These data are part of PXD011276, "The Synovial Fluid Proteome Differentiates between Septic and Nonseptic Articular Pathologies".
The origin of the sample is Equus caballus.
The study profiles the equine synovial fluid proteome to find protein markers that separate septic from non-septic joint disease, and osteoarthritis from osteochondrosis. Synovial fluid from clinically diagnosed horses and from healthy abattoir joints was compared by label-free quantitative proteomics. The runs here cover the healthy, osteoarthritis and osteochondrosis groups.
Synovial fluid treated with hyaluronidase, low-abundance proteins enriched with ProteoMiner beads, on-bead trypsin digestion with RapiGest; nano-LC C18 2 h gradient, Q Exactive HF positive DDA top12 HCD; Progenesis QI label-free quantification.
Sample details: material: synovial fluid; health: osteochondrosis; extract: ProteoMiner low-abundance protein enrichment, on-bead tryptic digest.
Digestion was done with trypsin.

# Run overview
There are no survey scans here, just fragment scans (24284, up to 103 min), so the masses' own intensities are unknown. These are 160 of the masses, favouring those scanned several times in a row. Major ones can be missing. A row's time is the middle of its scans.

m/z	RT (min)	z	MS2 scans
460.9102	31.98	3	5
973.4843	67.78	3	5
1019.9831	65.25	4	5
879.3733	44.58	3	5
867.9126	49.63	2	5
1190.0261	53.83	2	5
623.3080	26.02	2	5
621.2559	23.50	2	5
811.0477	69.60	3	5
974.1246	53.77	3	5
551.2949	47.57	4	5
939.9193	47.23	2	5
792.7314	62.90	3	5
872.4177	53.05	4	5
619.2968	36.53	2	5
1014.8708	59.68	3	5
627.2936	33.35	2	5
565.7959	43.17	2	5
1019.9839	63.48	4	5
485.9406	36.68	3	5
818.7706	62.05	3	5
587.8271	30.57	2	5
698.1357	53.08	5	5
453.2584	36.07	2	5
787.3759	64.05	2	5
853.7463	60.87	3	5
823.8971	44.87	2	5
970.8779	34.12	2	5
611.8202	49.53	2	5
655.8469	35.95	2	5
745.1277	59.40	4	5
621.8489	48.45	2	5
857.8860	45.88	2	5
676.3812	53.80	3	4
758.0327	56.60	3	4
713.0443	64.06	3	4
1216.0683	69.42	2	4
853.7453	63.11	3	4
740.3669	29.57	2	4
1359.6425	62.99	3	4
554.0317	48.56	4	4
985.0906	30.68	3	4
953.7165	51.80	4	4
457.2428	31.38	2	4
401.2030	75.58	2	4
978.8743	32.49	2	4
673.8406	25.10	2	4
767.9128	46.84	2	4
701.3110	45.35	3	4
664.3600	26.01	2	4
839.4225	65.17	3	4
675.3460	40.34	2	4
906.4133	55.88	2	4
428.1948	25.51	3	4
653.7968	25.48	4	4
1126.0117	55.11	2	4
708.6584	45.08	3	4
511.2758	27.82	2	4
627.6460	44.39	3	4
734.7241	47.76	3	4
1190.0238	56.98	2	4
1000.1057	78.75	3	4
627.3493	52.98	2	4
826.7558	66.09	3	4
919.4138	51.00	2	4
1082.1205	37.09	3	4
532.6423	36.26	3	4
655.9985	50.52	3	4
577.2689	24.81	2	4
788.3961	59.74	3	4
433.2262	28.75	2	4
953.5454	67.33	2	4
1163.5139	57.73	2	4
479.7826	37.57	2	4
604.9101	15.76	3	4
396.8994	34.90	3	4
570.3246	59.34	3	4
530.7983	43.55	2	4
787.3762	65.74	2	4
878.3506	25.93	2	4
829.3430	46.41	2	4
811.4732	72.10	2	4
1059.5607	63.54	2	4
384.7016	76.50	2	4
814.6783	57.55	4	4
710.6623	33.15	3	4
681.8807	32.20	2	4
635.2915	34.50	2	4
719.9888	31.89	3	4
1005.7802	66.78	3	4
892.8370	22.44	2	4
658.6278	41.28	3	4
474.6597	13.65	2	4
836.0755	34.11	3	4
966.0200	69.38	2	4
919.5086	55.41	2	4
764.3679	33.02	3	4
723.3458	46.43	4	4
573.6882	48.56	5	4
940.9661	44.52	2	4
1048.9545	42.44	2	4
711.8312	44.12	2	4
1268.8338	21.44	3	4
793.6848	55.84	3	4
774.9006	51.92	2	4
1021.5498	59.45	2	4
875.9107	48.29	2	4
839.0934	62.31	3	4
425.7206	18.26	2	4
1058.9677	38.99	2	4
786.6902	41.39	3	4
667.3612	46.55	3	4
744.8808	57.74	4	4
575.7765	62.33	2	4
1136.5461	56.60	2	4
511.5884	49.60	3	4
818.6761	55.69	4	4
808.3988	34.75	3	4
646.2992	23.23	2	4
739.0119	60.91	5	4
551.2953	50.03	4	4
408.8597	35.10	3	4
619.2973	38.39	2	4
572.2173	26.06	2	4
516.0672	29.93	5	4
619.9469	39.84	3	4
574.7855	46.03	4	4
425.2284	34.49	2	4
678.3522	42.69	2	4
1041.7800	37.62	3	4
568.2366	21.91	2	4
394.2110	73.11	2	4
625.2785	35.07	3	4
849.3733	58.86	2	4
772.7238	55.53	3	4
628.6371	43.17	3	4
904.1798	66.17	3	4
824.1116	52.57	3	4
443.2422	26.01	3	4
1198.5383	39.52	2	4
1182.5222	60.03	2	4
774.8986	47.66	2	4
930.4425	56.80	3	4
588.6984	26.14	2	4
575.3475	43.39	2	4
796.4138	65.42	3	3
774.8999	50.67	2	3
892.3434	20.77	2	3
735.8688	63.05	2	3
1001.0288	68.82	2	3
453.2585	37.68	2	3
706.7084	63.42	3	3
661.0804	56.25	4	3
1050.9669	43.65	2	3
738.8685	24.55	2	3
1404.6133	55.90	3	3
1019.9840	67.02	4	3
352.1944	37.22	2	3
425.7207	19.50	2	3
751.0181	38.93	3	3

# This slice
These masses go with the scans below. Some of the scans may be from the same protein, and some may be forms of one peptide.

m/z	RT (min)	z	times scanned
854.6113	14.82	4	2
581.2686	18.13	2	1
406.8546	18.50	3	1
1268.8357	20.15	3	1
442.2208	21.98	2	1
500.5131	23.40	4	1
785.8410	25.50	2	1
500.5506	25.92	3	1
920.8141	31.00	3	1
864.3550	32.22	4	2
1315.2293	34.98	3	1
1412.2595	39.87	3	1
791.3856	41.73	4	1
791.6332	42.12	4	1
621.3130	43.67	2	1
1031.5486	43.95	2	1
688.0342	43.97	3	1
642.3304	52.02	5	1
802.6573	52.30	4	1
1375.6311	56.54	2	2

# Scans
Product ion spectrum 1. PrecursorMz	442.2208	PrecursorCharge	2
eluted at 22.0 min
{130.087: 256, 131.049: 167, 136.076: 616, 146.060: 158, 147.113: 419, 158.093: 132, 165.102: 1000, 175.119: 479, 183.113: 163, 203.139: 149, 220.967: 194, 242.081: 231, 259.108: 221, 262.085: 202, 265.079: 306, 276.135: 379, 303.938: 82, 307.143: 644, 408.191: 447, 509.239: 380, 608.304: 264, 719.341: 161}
ID: FQVTTC[Carbamidomethyl]K
How sure: 99%
Peak labels: y1 (147.113) | y2 (307.143) | y3 (408.191) | y4 (509.239) | y5 (608.304) | b2 (276.135) | y1-NH3 (130.087) | y6-NH3 (719.341) | b2-NH3 (259.108) | int(TC[Carbamidomethyl]) (262.085)

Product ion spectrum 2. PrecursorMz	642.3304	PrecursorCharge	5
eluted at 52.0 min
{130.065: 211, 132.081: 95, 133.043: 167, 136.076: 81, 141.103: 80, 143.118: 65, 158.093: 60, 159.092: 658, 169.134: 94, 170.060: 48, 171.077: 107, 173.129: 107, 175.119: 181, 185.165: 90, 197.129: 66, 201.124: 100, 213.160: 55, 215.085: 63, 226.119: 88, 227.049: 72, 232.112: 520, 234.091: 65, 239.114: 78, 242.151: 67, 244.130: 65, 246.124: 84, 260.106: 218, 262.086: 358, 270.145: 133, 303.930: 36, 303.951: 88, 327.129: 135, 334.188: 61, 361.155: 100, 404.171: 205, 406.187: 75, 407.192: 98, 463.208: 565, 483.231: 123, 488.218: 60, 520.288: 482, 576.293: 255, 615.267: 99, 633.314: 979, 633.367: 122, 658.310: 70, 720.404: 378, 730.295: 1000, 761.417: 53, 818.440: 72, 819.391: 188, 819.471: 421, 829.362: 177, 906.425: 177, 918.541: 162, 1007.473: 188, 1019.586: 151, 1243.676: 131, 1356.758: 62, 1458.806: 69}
ID: SC[Carbamidomethyl]RPNDVTC[Carbamidomethyl]VLDPVHTISHTVVSLPTFR
How sure: 90%
Peak labels: y1 (175.119) | y4 (520.288) | y5 (633.367) | y6 (720.404) | y7 (819.471) | y8 (918.541) | y9 (1019.586) | y11 (1243.676) | y12 (1356.758) | b3 (404.171) | b5 (615.267) | b6 (730.295) | b7 (829.362) | y1-NH3 (158.093) | int(PND) (327.129) | int(PVH) (334.188) | int(VTC[Carbamidomethyl]) (361.155) | int(RPND) (483.231) | int(C[Carbamidomethyl]VLD) (488.218) | imm. C(cam) (133.043)

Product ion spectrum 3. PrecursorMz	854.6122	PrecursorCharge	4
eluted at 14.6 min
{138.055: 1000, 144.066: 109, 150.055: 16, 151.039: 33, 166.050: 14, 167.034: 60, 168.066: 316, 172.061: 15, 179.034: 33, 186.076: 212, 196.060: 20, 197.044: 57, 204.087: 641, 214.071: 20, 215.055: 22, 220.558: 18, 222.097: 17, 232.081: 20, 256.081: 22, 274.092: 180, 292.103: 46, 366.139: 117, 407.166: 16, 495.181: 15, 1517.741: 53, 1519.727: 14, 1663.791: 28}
ID: no peptide assigned

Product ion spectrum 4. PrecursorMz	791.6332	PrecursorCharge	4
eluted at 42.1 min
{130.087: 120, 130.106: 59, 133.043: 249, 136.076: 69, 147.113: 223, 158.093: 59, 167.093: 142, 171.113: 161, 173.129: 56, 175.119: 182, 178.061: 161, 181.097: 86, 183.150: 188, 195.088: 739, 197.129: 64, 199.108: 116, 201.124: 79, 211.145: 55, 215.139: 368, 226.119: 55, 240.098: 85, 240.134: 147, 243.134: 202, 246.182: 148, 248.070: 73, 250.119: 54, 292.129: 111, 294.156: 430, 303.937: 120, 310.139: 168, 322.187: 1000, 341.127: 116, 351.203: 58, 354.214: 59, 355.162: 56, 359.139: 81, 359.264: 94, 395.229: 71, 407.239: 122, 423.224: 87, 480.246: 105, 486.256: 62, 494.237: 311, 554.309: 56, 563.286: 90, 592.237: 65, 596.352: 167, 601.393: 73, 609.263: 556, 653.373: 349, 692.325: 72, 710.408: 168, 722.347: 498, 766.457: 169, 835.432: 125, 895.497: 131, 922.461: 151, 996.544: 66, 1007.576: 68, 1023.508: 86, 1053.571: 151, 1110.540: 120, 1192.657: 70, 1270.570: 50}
ID: GHVLFRPTVGQQQSC[Carbamidomethyl]PTC[Carbamidomethyl]STSLLN[Deamidated]GDFR
How sure: 99%
Peak labels: y1 (175.119) | y2 (322.187) | y4 (494.237) | y5 (609.263) | y6 (722.347) | y7 (835.432) | y8 (922.461) | y9 (1023.508) | y10 (1110.540) | y11 (1270.570) | b2 (195.088) | b3 (294.156) | b4 (407.239) | b5 (554.309) | b6 (710.408) | b9 (1007.576) | b11 (1192.657) | y1-NH3 (158.093) | y5-NH3 (592.237) | b7-H2O++ (395.229) | a2 (167.093) | int(PT-CO) (171.113) | int(TV-CO) (173.129) | int(PT-H2O) (181.097) | int(PT) (199.108) | int(TV) (201.124) | int(SC[Carbamidomethyl]) (248.070) | int(C[Carbamidomethyl]PT-H2O) (341.127) | int(C[Carbamidomethyl]PT) (359.139) | imm. C(cam) (133.043)

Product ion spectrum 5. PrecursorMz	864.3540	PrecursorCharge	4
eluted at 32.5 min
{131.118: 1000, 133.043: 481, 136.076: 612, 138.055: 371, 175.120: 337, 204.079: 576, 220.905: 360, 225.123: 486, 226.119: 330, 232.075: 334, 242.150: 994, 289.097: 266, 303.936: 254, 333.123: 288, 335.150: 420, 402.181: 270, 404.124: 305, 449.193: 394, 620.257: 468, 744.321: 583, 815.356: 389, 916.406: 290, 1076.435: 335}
ID: not identified

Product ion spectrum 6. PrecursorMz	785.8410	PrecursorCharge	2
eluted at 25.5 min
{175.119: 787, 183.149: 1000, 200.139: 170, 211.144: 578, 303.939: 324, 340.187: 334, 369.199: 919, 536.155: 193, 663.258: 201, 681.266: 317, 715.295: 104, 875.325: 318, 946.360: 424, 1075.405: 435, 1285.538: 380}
ID: ADVPLEAC[Carbamidomethyl]C[Carbamidomethyl]ADGHR
How sure: 99%
Peak labels: y1 (175.119) | y3 (369.199) | y6 (715.295) | y7 (875.325) | y8 (946.360) | y9 (1075.405) | y11 (1285.538) | int(PL-CO) (183.149) | int(PL) (211.144) | int(PLE) (340.187)

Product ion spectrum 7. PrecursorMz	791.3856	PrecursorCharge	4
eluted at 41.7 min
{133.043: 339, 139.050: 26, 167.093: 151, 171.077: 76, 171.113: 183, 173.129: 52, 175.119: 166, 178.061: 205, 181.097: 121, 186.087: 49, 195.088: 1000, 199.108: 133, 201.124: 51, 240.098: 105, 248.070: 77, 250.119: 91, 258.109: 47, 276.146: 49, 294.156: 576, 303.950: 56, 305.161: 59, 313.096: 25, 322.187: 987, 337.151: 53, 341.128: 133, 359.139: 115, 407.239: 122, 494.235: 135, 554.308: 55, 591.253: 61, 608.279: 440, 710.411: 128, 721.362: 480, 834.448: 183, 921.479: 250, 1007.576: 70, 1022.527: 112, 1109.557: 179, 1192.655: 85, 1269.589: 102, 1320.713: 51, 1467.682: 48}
Compared with scan 4, this peptide measures about 0.99 Da lighter. The peaks in common include that scan's b4, b5, b6, b9, b11, y1, y2 and y4. Moved by the same mass: that scan's y5 to 608.279, y6 to 721.362, y7 to 834.448, y8 to 921.479, y9 to 1022.527.
ID: GHVLFRPTVGQQQSC[Carbamidomethyl]PTC[Carbamidomethyl]STSLLNGDFR
How sure: 99%
Peak labels: y1 (175.119) | y2 (322.187) | y4 (494.235) | y5 (608.279) | y6 (721.362) | y7 (834.448) | y8 (921.479) | y9 (1022.527) | y10 (1109.557) | y11 (1269.589) | y13 (1467.682) | b2 (195.088) | b3 (294.156) | b4 (407.239) | b5 (554.308) | b6 (710.411) | b9 (1007.576) | b11 (1192.655) | b12 (1320.713) | y2-NH3 (305.161) | y5-NH3 (591.253) | b3-H2O (276.146) | a2 (167.093) | int(PT-CO) (171.113) | int(TV-CO) (173.129) | int(PT-H2O) (181.097) | int(GQ) (186.087) | int(PT) (199.108) | int(TV) (201.124) | int(SC[Carbamidomethyl]) (248.070) | int(C[Carbamidomethyl]PT-H2O) (341.128) | int(C[Carbamidomethyl]PT) (359.139) | imm. C(cam) (133.043)

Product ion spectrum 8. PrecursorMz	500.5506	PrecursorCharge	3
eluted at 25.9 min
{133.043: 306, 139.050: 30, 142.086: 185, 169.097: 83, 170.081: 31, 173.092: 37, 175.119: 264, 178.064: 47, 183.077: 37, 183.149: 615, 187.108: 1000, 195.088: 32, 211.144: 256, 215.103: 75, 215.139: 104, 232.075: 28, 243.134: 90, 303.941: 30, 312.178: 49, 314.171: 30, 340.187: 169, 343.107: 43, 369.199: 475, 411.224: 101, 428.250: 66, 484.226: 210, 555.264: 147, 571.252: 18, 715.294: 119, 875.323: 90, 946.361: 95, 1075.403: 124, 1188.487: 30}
Relative to scan 6, this peptide measures about 71.04 Da lighter. The peaks in common include that scan's y1, y3, y6, y7, y8 and y9.
ID: DVPLEAC[Carbamidomethyl]C[Carbamidomethyl]ADGHR
How sure: 99%
Peak labels: y1 (175.119) | y2 (312.178) | y3 (369.199) | y4 (484.226) | y5 (555.264) | y6 (715.294) | y7 (875.323) | y8 (946.361) | y9 (1075.403) | b2 (215.103) | a2 (187.108) | int(PL-CO) (183.149) | int(GH) (195.088) | int(PL) (211.144) | int(LE-CO) (215.139) | int(AC[Carbamidomethyl]) (232.075) | int(LE) (243.134) | int(LEA) (314.171) | int(PLE) (340.187) | int(PLEA) (411.224) | int(PLEAC[Carbamidomethyl]) (571.252) | imm. C(cam) (133.043)

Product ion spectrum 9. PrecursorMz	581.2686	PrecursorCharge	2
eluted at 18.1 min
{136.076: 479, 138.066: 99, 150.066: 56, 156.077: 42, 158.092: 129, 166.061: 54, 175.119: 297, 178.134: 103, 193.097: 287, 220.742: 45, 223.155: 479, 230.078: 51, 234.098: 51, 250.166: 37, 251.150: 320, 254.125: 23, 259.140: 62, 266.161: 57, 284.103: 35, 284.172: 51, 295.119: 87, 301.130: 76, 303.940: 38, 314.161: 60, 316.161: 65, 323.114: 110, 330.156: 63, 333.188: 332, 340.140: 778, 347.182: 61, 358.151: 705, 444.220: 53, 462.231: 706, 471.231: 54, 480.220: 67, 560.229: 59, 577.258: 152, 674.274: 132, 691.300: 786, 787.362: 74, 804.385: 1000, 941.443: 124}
ID: GYHLNDEGTR
How sure: 99%
Peak labels: y1 (175.119) | y3 (333.188) | y4 (462.231) | y5 (577.258) | y6 (691.300) | y7 (804.385) | y8 (941.443) | b3 (358.151) | b4 (471.231) | y1-NH3 (158.092) | y2-NH3 (259.140) | y3-NH3 (316.161) | y4-H2O (444.220) | y5-NH3 (560.229) | y6-NH3 (674.274) | y7-NH3 (787.362) | b3-H2O (340.140) | a2 (193.097) | a3 (330.156) | int(HL-CO) (223.155) | int(ND) (230.078) | int(HL) (251.150) | int(YH) (301.130) | int(HLND) (480.220) | imm. Y (136.076)

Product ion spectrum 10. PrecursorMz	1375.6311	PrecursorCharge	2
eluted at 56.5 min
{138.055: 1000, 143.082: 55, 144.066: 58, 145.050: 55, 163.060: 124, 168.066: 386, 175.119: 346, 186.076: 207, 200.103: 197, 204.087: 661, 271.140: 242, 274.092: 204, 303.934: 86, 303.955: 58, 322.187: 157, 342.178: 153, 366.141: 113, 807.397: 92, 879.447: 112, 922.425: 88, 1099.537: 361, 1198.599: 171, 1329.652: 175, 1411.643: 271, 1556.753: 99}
ID: AAQAQGQSC[Carbamidomethyl]EYNLMVGYQC[Carbamidomethyl]GLVFR
How sure: 90%
Peak labels: y1 (175.119) | y2 (322.187) | y7 (879.447) | y9 (1099.537) | y10 (1198.599) | y11 (1329.652) | b2 (143.082) | b3 (271.140) | b4 (342.178)

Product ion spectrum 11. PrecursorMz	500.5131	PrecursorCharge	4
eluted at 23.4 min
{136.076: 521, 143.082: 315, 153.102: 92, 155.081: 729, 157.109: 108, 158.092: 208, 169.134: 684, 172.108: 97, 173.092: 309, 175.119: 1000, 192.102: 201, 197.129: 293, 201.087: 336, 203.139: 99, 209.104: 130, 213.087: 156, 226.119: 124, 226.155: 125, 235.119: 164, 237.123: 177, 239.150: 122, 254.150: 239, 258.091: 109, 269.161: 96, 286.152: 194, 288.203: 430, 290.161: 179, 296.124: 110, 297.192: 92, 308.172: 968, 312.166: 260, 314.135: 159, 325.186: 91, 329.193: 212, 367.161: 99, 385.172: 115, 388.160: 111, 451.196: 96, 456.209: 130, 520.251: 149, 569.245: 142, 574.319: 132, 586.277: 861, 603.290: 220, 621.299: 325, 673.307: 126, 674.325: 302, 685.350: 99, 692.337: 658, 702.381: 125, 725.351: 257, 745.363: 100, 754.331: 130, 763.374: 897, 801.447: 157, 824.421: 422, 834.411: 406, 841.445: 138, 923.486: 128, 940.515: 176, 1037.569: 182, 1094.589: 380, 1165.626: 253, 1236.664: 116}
ID: VAHPN[Deamidated]TAAAAGPVVRPC[Carbamidomethyl]PGR
How sure: 95%
Peak labels: y1 (175.119) | y3 (329.193) | y5 (586.277) | y7 (841.445) | y8 (940.515) | y9 (1037.569) | y10 (1094.589) | y11 (1165.626) | y12 (1236.664) | b3 (308.172) | b5 (520.251) | b6 (621.299) | b7 (692.337) | b8 (763.374) | b9 (834.411) | y1-H2O (157.109) | y1-NH3 (158.092) | y3-NH3 (312.166) | y5-NH3 (569.245) | y6-NH3 (725.351) | y7-NH3 (824.421) | y8-NH3 (923.486) | b2-H2O (153.102) | b3-H2O (290.161) | b6-H2O (603.290) | b7-H2O (674.325) | b8-H2O (745.363) | int(AA) (143.082) | int(GP) (155.081) | int(PV-CO) (169.134) | int(TA) (173.092) | int(PV) (197.129) | int(AH) (209.104) | int(PN[Deamidated]) (213.087) | int(AGP) (226.119) | int(HP) (235.119) | int(GPV) (254.150) | int(PC[Carbamidomethyl]) (258.091) | int(PN[Deamidated]T-H2O) (296.124) | int(PN[Deamidated]T) (314.135) | int(AGPV) (325.186) | int(PN[Deamidated]TA) (385.172) | int(HPN[Deamidated]T) (451.196) | int(PN[Deamidated]TAA) (456.209)

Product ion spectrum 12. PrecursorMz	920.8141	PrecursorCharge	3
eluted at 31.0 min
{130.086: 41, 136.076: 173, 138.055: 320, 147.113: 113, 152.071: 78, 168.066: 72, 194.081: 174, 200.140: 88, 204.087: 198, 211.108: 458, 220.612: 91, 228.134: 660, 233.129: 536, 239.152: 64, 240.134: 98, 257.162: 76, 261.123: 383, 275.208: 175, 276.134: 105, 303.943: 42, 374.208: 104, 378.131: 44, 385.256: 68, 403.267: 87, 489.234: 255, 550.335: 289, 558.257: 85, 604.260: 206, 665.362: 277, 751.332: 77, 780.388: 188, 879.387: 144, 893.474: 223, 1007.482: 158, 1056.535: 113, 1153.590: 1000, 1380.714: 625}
ID: unknown

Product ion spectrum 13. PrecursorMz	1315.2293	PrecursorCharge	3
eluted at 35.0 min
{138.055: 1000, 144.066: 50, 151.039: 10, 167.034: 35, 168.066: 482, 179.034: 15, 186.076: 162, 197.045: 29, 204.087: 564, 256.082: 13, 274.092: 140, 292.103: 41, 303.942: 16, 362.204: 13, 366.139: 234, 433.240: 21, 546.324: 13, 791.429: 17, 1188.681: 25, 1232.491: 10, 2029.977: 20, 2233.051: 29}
ID: VKDFN[Glycan:HexNAc4Hex5NeuAc1]C[Carbamidomethyl]TTSSVSSALANTK
How sure: 90%
Peak labels: y3 (362.204) | y4 (433.240) | y5 (546.324) | y8 (791.429) | HexNAc fragment (138.055) | HexNAc fragment (144.066) | HexNAc-2H2O (168.066) | HexNAc-H2O (186.076) | HexNAc (204.087) | NeuAc-H2O (274.092) | NeuAc (292.103) | HexHexNAc (366.139) | Y0 (2029.977) | Y1 (2233.051)

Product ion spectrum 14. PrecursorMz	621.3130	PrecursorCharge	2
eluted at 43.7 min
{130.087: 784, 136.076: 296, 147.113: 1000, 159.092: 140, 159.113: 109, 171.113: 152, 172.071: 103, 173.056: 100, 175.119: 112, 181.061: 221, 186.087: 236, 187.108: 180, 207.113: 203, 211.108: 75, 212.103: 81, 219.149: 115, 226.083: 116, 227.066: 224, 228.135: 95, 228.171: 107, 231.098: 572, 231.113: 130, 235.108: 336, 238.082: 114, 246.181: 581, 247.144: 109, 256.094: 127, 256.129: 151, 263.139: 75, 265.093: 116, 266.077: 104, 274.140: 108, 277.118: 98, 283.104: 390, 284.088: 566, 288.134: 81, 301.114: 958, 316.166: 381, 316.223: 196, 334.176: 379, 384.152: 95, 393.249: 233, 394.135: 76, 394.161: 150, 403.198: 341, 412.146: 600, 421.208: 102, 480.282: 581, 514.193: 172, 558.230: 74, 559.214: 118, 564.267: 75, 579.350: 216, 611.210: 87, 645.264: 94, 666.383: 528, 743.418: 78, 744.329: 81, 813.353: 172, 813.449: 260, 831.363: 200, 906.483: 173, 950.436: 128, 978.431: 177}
ID: QN[Deamidated]GQFSVSFVK
How sure: 99%
Peak labels: y1 (147.113) | y2 (246.181) | y3 (393.249) | y4 (480.282) | y5 (579.350) | y6 (666.383) | y7 (813.449) | b3 (301.114) | y1-NH3 (130.087) | y2-H2O (228.171) | b2-H2O (226.083) | b2-NH3 (227.066) | b3-H2O (283.104) | b3-NH3 (284.088) | b4-NH3 (412.146) | b5-H2O (558.230) | b5-NH3 (559.214) | b6-H2O (645.264) | b7-H2O (744.329) | b8-H2O (831.363) | b9-H2O (978.431) | int(SV-CO) (159.113) | int(N[Deamidated]G) (173.056) | int(GQ) (186.087) | int(SV) (187.108) | int(FS-CO) (207.113) | int(FV-CO) (219.149) | int(FS) (235.108) | int(FV) (247.144) | int(SVS-H2O) (256.129) | int(SVS) (274.140) | int(FSV-H2O) (316.166) | int(FSV) (334.176) | int(FSVS) (421.208)

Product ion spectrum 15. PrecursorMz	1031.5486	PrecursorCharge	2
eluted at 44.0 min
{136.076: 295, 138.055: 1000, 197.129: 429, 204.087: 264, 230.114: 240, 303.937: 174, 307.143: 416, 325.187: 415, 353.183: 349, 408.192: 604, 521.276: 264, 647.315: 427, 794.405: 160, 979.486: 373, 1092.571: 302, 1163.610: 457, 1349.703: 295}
ID: LTQPSSVSVALGQTATITC[Carbamidomethyl]K
How sure: 90%
Peak labels: y2 (307.143) | y3 (408.192) | y4 (521.276) | y7 (794.405) | y9 (979.486) | y10 (1092.571) | y11 (1163.610) | y13 (1349.703) | b2-H2O (197.129) | b3-H2O (325.187) | int(TQ) (230.114)

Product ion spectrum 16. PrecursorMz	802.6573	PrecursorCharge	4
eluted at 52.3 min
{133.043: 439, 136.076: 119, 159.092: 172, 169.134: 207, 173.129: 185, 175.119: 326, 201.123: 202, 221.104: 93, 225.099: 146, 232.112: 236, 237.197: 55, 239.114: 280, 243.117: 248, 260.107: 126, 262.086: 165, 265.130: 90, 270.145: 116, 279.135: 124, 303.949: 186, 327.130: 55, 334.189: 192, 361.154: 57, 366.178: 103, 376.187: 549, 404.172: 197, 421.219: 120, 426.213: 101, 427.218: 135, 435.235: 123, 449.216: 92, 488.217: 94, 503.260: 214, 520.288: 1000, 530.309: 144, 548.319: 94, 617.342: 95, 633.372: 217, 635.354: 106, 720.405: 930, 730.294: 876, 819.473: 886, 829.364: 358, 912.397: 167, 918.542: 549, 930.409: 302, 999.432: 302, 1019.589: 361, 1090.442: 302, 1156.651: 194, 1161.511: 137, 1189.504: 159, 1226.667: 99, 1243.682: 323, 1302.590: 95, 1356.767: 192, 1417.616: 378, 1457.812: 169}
Same neutral mass as scan 2, in a different charge state and at about the same time. The peaks in common include scan 2's y4, y5, y6, y7, y8, y9, y11 and y12.
ID: SC[Carbamidomethyl]RPNDVTC[Carbamidomethyl]VLDPVHTISHTVVSLPTFR
How sure: 99%
Peak labels: y1 (175.119) | y4 (520.288) | y5 (633.372) | y6 (720.405) | y7 (819.473) | y8 (918.542) | y9 (1019.589) | y10 (1156.651) | y11 (1243.682) | y12 (1356.767) | y13 (1457.812) | b3 (404.172) | b6 (730.294) | b7 (829.364) | b8 (930.409) | b9 (1090.442) | b10 (1189.504) | b11 (1302.590) | b12 (1417.616) | y4-NH3 (503.260) | b8-H2O (912.397) | a10 (1161.511) | int(VT-CO) (173.129) | int(VT) (201.123) | int(HT-H2O) (221.104) | int(SH) (225.099) | int(C[Carbamidomethyl]V-CO) (232.112) | int(HT) (239.114) | int(C[Carbamidomethyl]V) (260.107) | int(TC[Carbamidomethyl]) (262.086) | int(PND) (327.130) | int(PVH) (334.189) | int(VTC[Carbamidomethyl]) (361.154) | int(PVHT) (435.235) | int(DPVH) (449.216) | int(C[Carbamidomethyl]VLD) (488.217) | int(PVHTI) (548.319) | int(PVHTIS) (635.354) | imm. C(cam) (133.043)

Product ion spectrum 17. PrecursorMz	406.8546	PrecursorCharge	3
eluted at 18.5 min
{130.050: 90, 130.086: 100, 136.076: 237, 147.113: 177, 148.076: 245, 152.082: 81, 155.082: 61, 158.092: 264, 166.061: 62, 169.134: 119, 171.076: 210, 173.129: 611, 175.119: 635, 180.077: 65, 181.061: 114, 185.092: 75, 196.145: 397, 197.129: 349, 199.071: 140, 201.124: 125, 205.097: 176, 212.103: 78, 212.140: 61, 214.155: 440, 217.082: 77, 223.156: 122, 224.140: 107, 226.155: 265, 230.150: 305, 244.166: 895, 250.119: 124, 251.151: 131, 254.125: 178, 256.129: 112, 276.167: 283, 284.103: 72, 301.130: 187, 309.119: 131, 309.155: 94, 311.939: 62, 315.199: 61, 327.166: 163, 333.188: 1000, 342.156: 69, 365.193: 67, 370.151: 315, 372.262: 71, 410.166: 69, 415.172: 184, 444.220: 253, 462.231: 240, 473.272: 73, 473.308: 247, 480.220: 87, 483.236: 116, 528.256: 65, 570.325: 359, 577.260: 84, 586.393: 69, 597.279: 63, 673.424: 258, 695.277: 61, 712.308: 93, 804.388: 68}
Compared with scan 9, the neutral mass is about 57.02 Da heavier. Recurring here: scan 9's y1, y3, y4, y5 and y7. Shifted by that mass: that scan's b3 to 415.172, b4 to 528.256.
ID: [Carbamidomethyl]-GYHLNDEGTR
How sure: 65%
Alternatives: GYH[Carbamidomethyl]LNDEGTR (prob. 5%)
The site of the modification is ambiguous.
Peak labels for the first candidate: y1 (175.119) | y2 (276.167) | y3 (333.188) | y4 (462.231) | y5 (577.260) | y7 (804.388) | b3 (415.172) | b4 (528.256) | y1-NH3 (158.092) | y4-H2O (444.220) | a2 (250.119) | int(HLN) (365.193) | int(HLND) (480.220) | imm. Y (136.076)

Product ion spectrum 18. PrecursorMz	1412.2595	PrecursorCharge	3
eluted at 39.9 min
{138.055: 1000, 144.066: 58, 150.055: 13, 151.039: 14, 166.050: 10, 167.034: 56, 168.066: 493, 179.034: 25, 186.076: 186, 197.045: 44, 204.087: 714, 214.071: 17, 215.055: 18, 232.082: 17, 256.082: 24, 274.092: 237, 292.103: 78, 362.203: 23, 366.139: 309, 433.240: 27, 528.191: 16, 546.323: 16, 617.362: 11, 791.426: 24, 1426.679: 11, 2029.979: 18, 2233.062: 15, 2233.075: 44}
ID: VKDFN[Glycan:HexNAc4Hex5NeuAc2]C[Carbamidomethyl]TTSSVSSALANTK
How sure: 90%
Peak labels: y3 (362.203) | y4 (433.240) | y5 (546.323) | y6 (617.362) | y8 (791.426) | y14 (1426.679) | HexNAc fragment (138.055) | HexNAc fragment (144.066) | HexNAc-2H2O (168.066) | HexNAc-H2O (186.076) | HexNAc (204.087) | NeuAc-H2O (274.092) | NeuAc (292.103) | HexHexNAc (366.139) | Hex2HexNAc (528.191) | Y0 (2029.979) | Y1 (2233.062)

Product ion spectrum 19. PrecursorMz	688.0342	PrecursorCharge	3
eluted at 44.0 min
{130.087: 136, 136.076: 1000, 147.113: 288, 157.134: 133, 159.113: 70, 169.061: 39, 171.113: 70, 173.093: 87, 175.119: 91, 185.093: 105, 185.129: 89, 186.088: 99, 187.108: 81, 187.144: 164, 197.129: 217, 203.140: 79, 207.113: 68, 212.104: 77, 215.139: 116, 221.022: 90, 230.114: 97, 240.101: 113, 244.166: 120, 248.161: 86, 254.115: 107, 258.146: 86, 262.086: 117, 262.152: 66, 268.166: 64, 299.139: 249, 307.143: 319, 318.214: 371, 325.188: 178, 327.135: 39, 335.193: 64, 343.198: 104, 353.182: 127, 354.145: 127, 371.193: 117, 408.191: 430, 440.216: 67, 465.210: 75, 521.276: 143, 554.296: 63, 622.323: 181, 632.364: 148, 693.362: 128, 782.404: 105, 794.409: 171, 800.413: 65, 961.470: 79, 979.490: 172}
Same neutral mass as scan 15, in a different charge state and at about the same time. Shared peaks include scan 15's y2, y3, y4, y7 and y9.
ID: LTQPSSVSVALGQTATITC[Carbamidomethyl]K
How sure: 99%
Peak labels: y1 (147.113) | y2 (307.143) | y3 (408.191) | y4 (521.276) | y5 (622.323) | y6 (693.362) | y7 (794.409) | y9 (979.490) | b2 (215.139) | b3 (343.198) | b8 (800.413) | y1-NH3 (130.087) | y9-H2O (961.470) | b2-H2O (197.129) | b3-H2O (325.188) | b8-H2O (782.404) | a2 (187.144) | int(AL-CO) (157.134) | int(SV-CO) (159.113) | int(VA) (171.113) | int(TA) (173.093) | int(PS) (185.093) | int(AL) (185.129) | int(GQ) (186.088) | int(SV) (187.108) | int(TQ-H2O) (212.104) | int(TQ) (230.114) | int(SVA) (258.146) | int(TC[Carbamidomethyl]) (262.086) | int(PSSV) (371.193)

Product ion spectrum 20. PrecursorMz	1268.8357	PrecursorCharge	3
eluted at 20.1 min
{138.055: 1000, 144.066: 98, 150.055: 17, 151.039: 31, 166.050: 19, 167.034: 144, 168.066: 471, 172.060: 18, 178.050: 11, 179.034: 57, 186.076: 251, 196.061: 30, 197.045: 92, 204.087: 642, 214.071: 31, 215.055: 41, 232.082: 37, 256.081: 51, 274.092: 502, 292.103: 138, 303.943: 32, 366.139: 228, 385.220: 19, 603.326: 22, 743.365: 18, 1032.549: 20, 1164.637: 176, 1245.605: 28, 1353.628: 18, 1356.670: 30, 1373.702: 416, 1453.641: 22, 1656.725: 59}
ID: unidentified

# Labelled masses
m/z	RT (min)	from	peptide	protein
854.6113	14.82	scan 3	unassigned	-
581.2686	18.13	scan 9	GYHLNDEGTR	FBLN1
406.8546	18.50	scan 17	[Carbamidomethyl]-GYHLNDEGTR (uncertain)	FBLN1, if the peptide is right
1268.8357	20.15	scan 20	unassigned	-
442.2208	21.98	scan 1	FQVTTC[Carbamidomethyl]K	ANG
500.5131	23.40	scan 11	VAHPN[Deamidated]TAAAAGPVVRPC[Carbamidomethyl]PGR	AHSG
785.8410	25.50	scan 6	ADVPLEAC[Carbamidomethyl]C[Carbamidomethyl]ADGHR	FBLN1
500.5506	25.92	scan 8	DVPLEAC[Carbamidomethyl]C[Carbamidomethyl]ADGHR	FBLN1
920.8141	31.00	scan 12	unassigned	-
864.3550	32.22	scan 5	unassigned	-
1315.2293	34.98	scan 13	VKDFN[Glycan:HexNAc4Hex5NeuAc1]C[Carbamidomethyl]TTSSVSSALANTK	hrg
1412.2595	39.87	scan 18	VKDFN[Glycan:HexNAc4Hex5NeuAc2]C[Carbamidomethyl]TTSSVSSALANTK	hrg
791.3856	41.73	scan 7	GHVLFRPTVGQQQSC[Carbamidomethyl]PTC[Carbamidomethyl]STSLLNGDFR	ITIH1
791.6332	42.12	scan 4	GHVLFRPTVGQQQSC[Carbamidomethyl]PTC[Carbamidomethyl]STSLLN[Deamidated]GDFR	ITIH1
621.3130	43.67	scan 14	QN[Deamidated]GQFSVSFVK	AHSG
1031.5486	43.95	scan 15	LTQPSSVSVALGQTATITC[Carbamidomethyl]K	a variant or close relative of IGL
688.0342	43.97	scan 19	LTQPSSVSVALGQTATITC[Carbamidomethyl]K	a variant or close relative of IGL
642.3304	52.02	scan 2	SC[Carbamidomethyl]RPNDVTC[Carbamidomethyl]VLDPVHTISHTVVSLPTFR	FBLN1
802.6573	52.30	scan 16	SC[Carbamidomethyl]RPNDVTC[Carbamidomethyl]VLDPVHTISHTVVSLPTFR	FBLN1
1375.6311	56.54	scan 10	AAQAQGQSC[Carbamidomethyl]EYNLMVGYQC[Carbamidomethyl]GLVFR	FBLN1

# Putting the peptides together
- Scans 2, 6, 8, 9, 10 and 16: 5 peptides of Fibulin-1 (FBLN1, A0A3Q2GXX5). These scans cover residues 28-41, 117-140, 346-355 and 582-609 of its 705 residues. Scan 17 may belong here too.
- Scans 11 and 14: 2 peptides of Alpha-2-HS-glycoprotein (AHSG, A0A5F5Q0V8). These scans cover residues 120-130 and 338-357 of its 363 residues.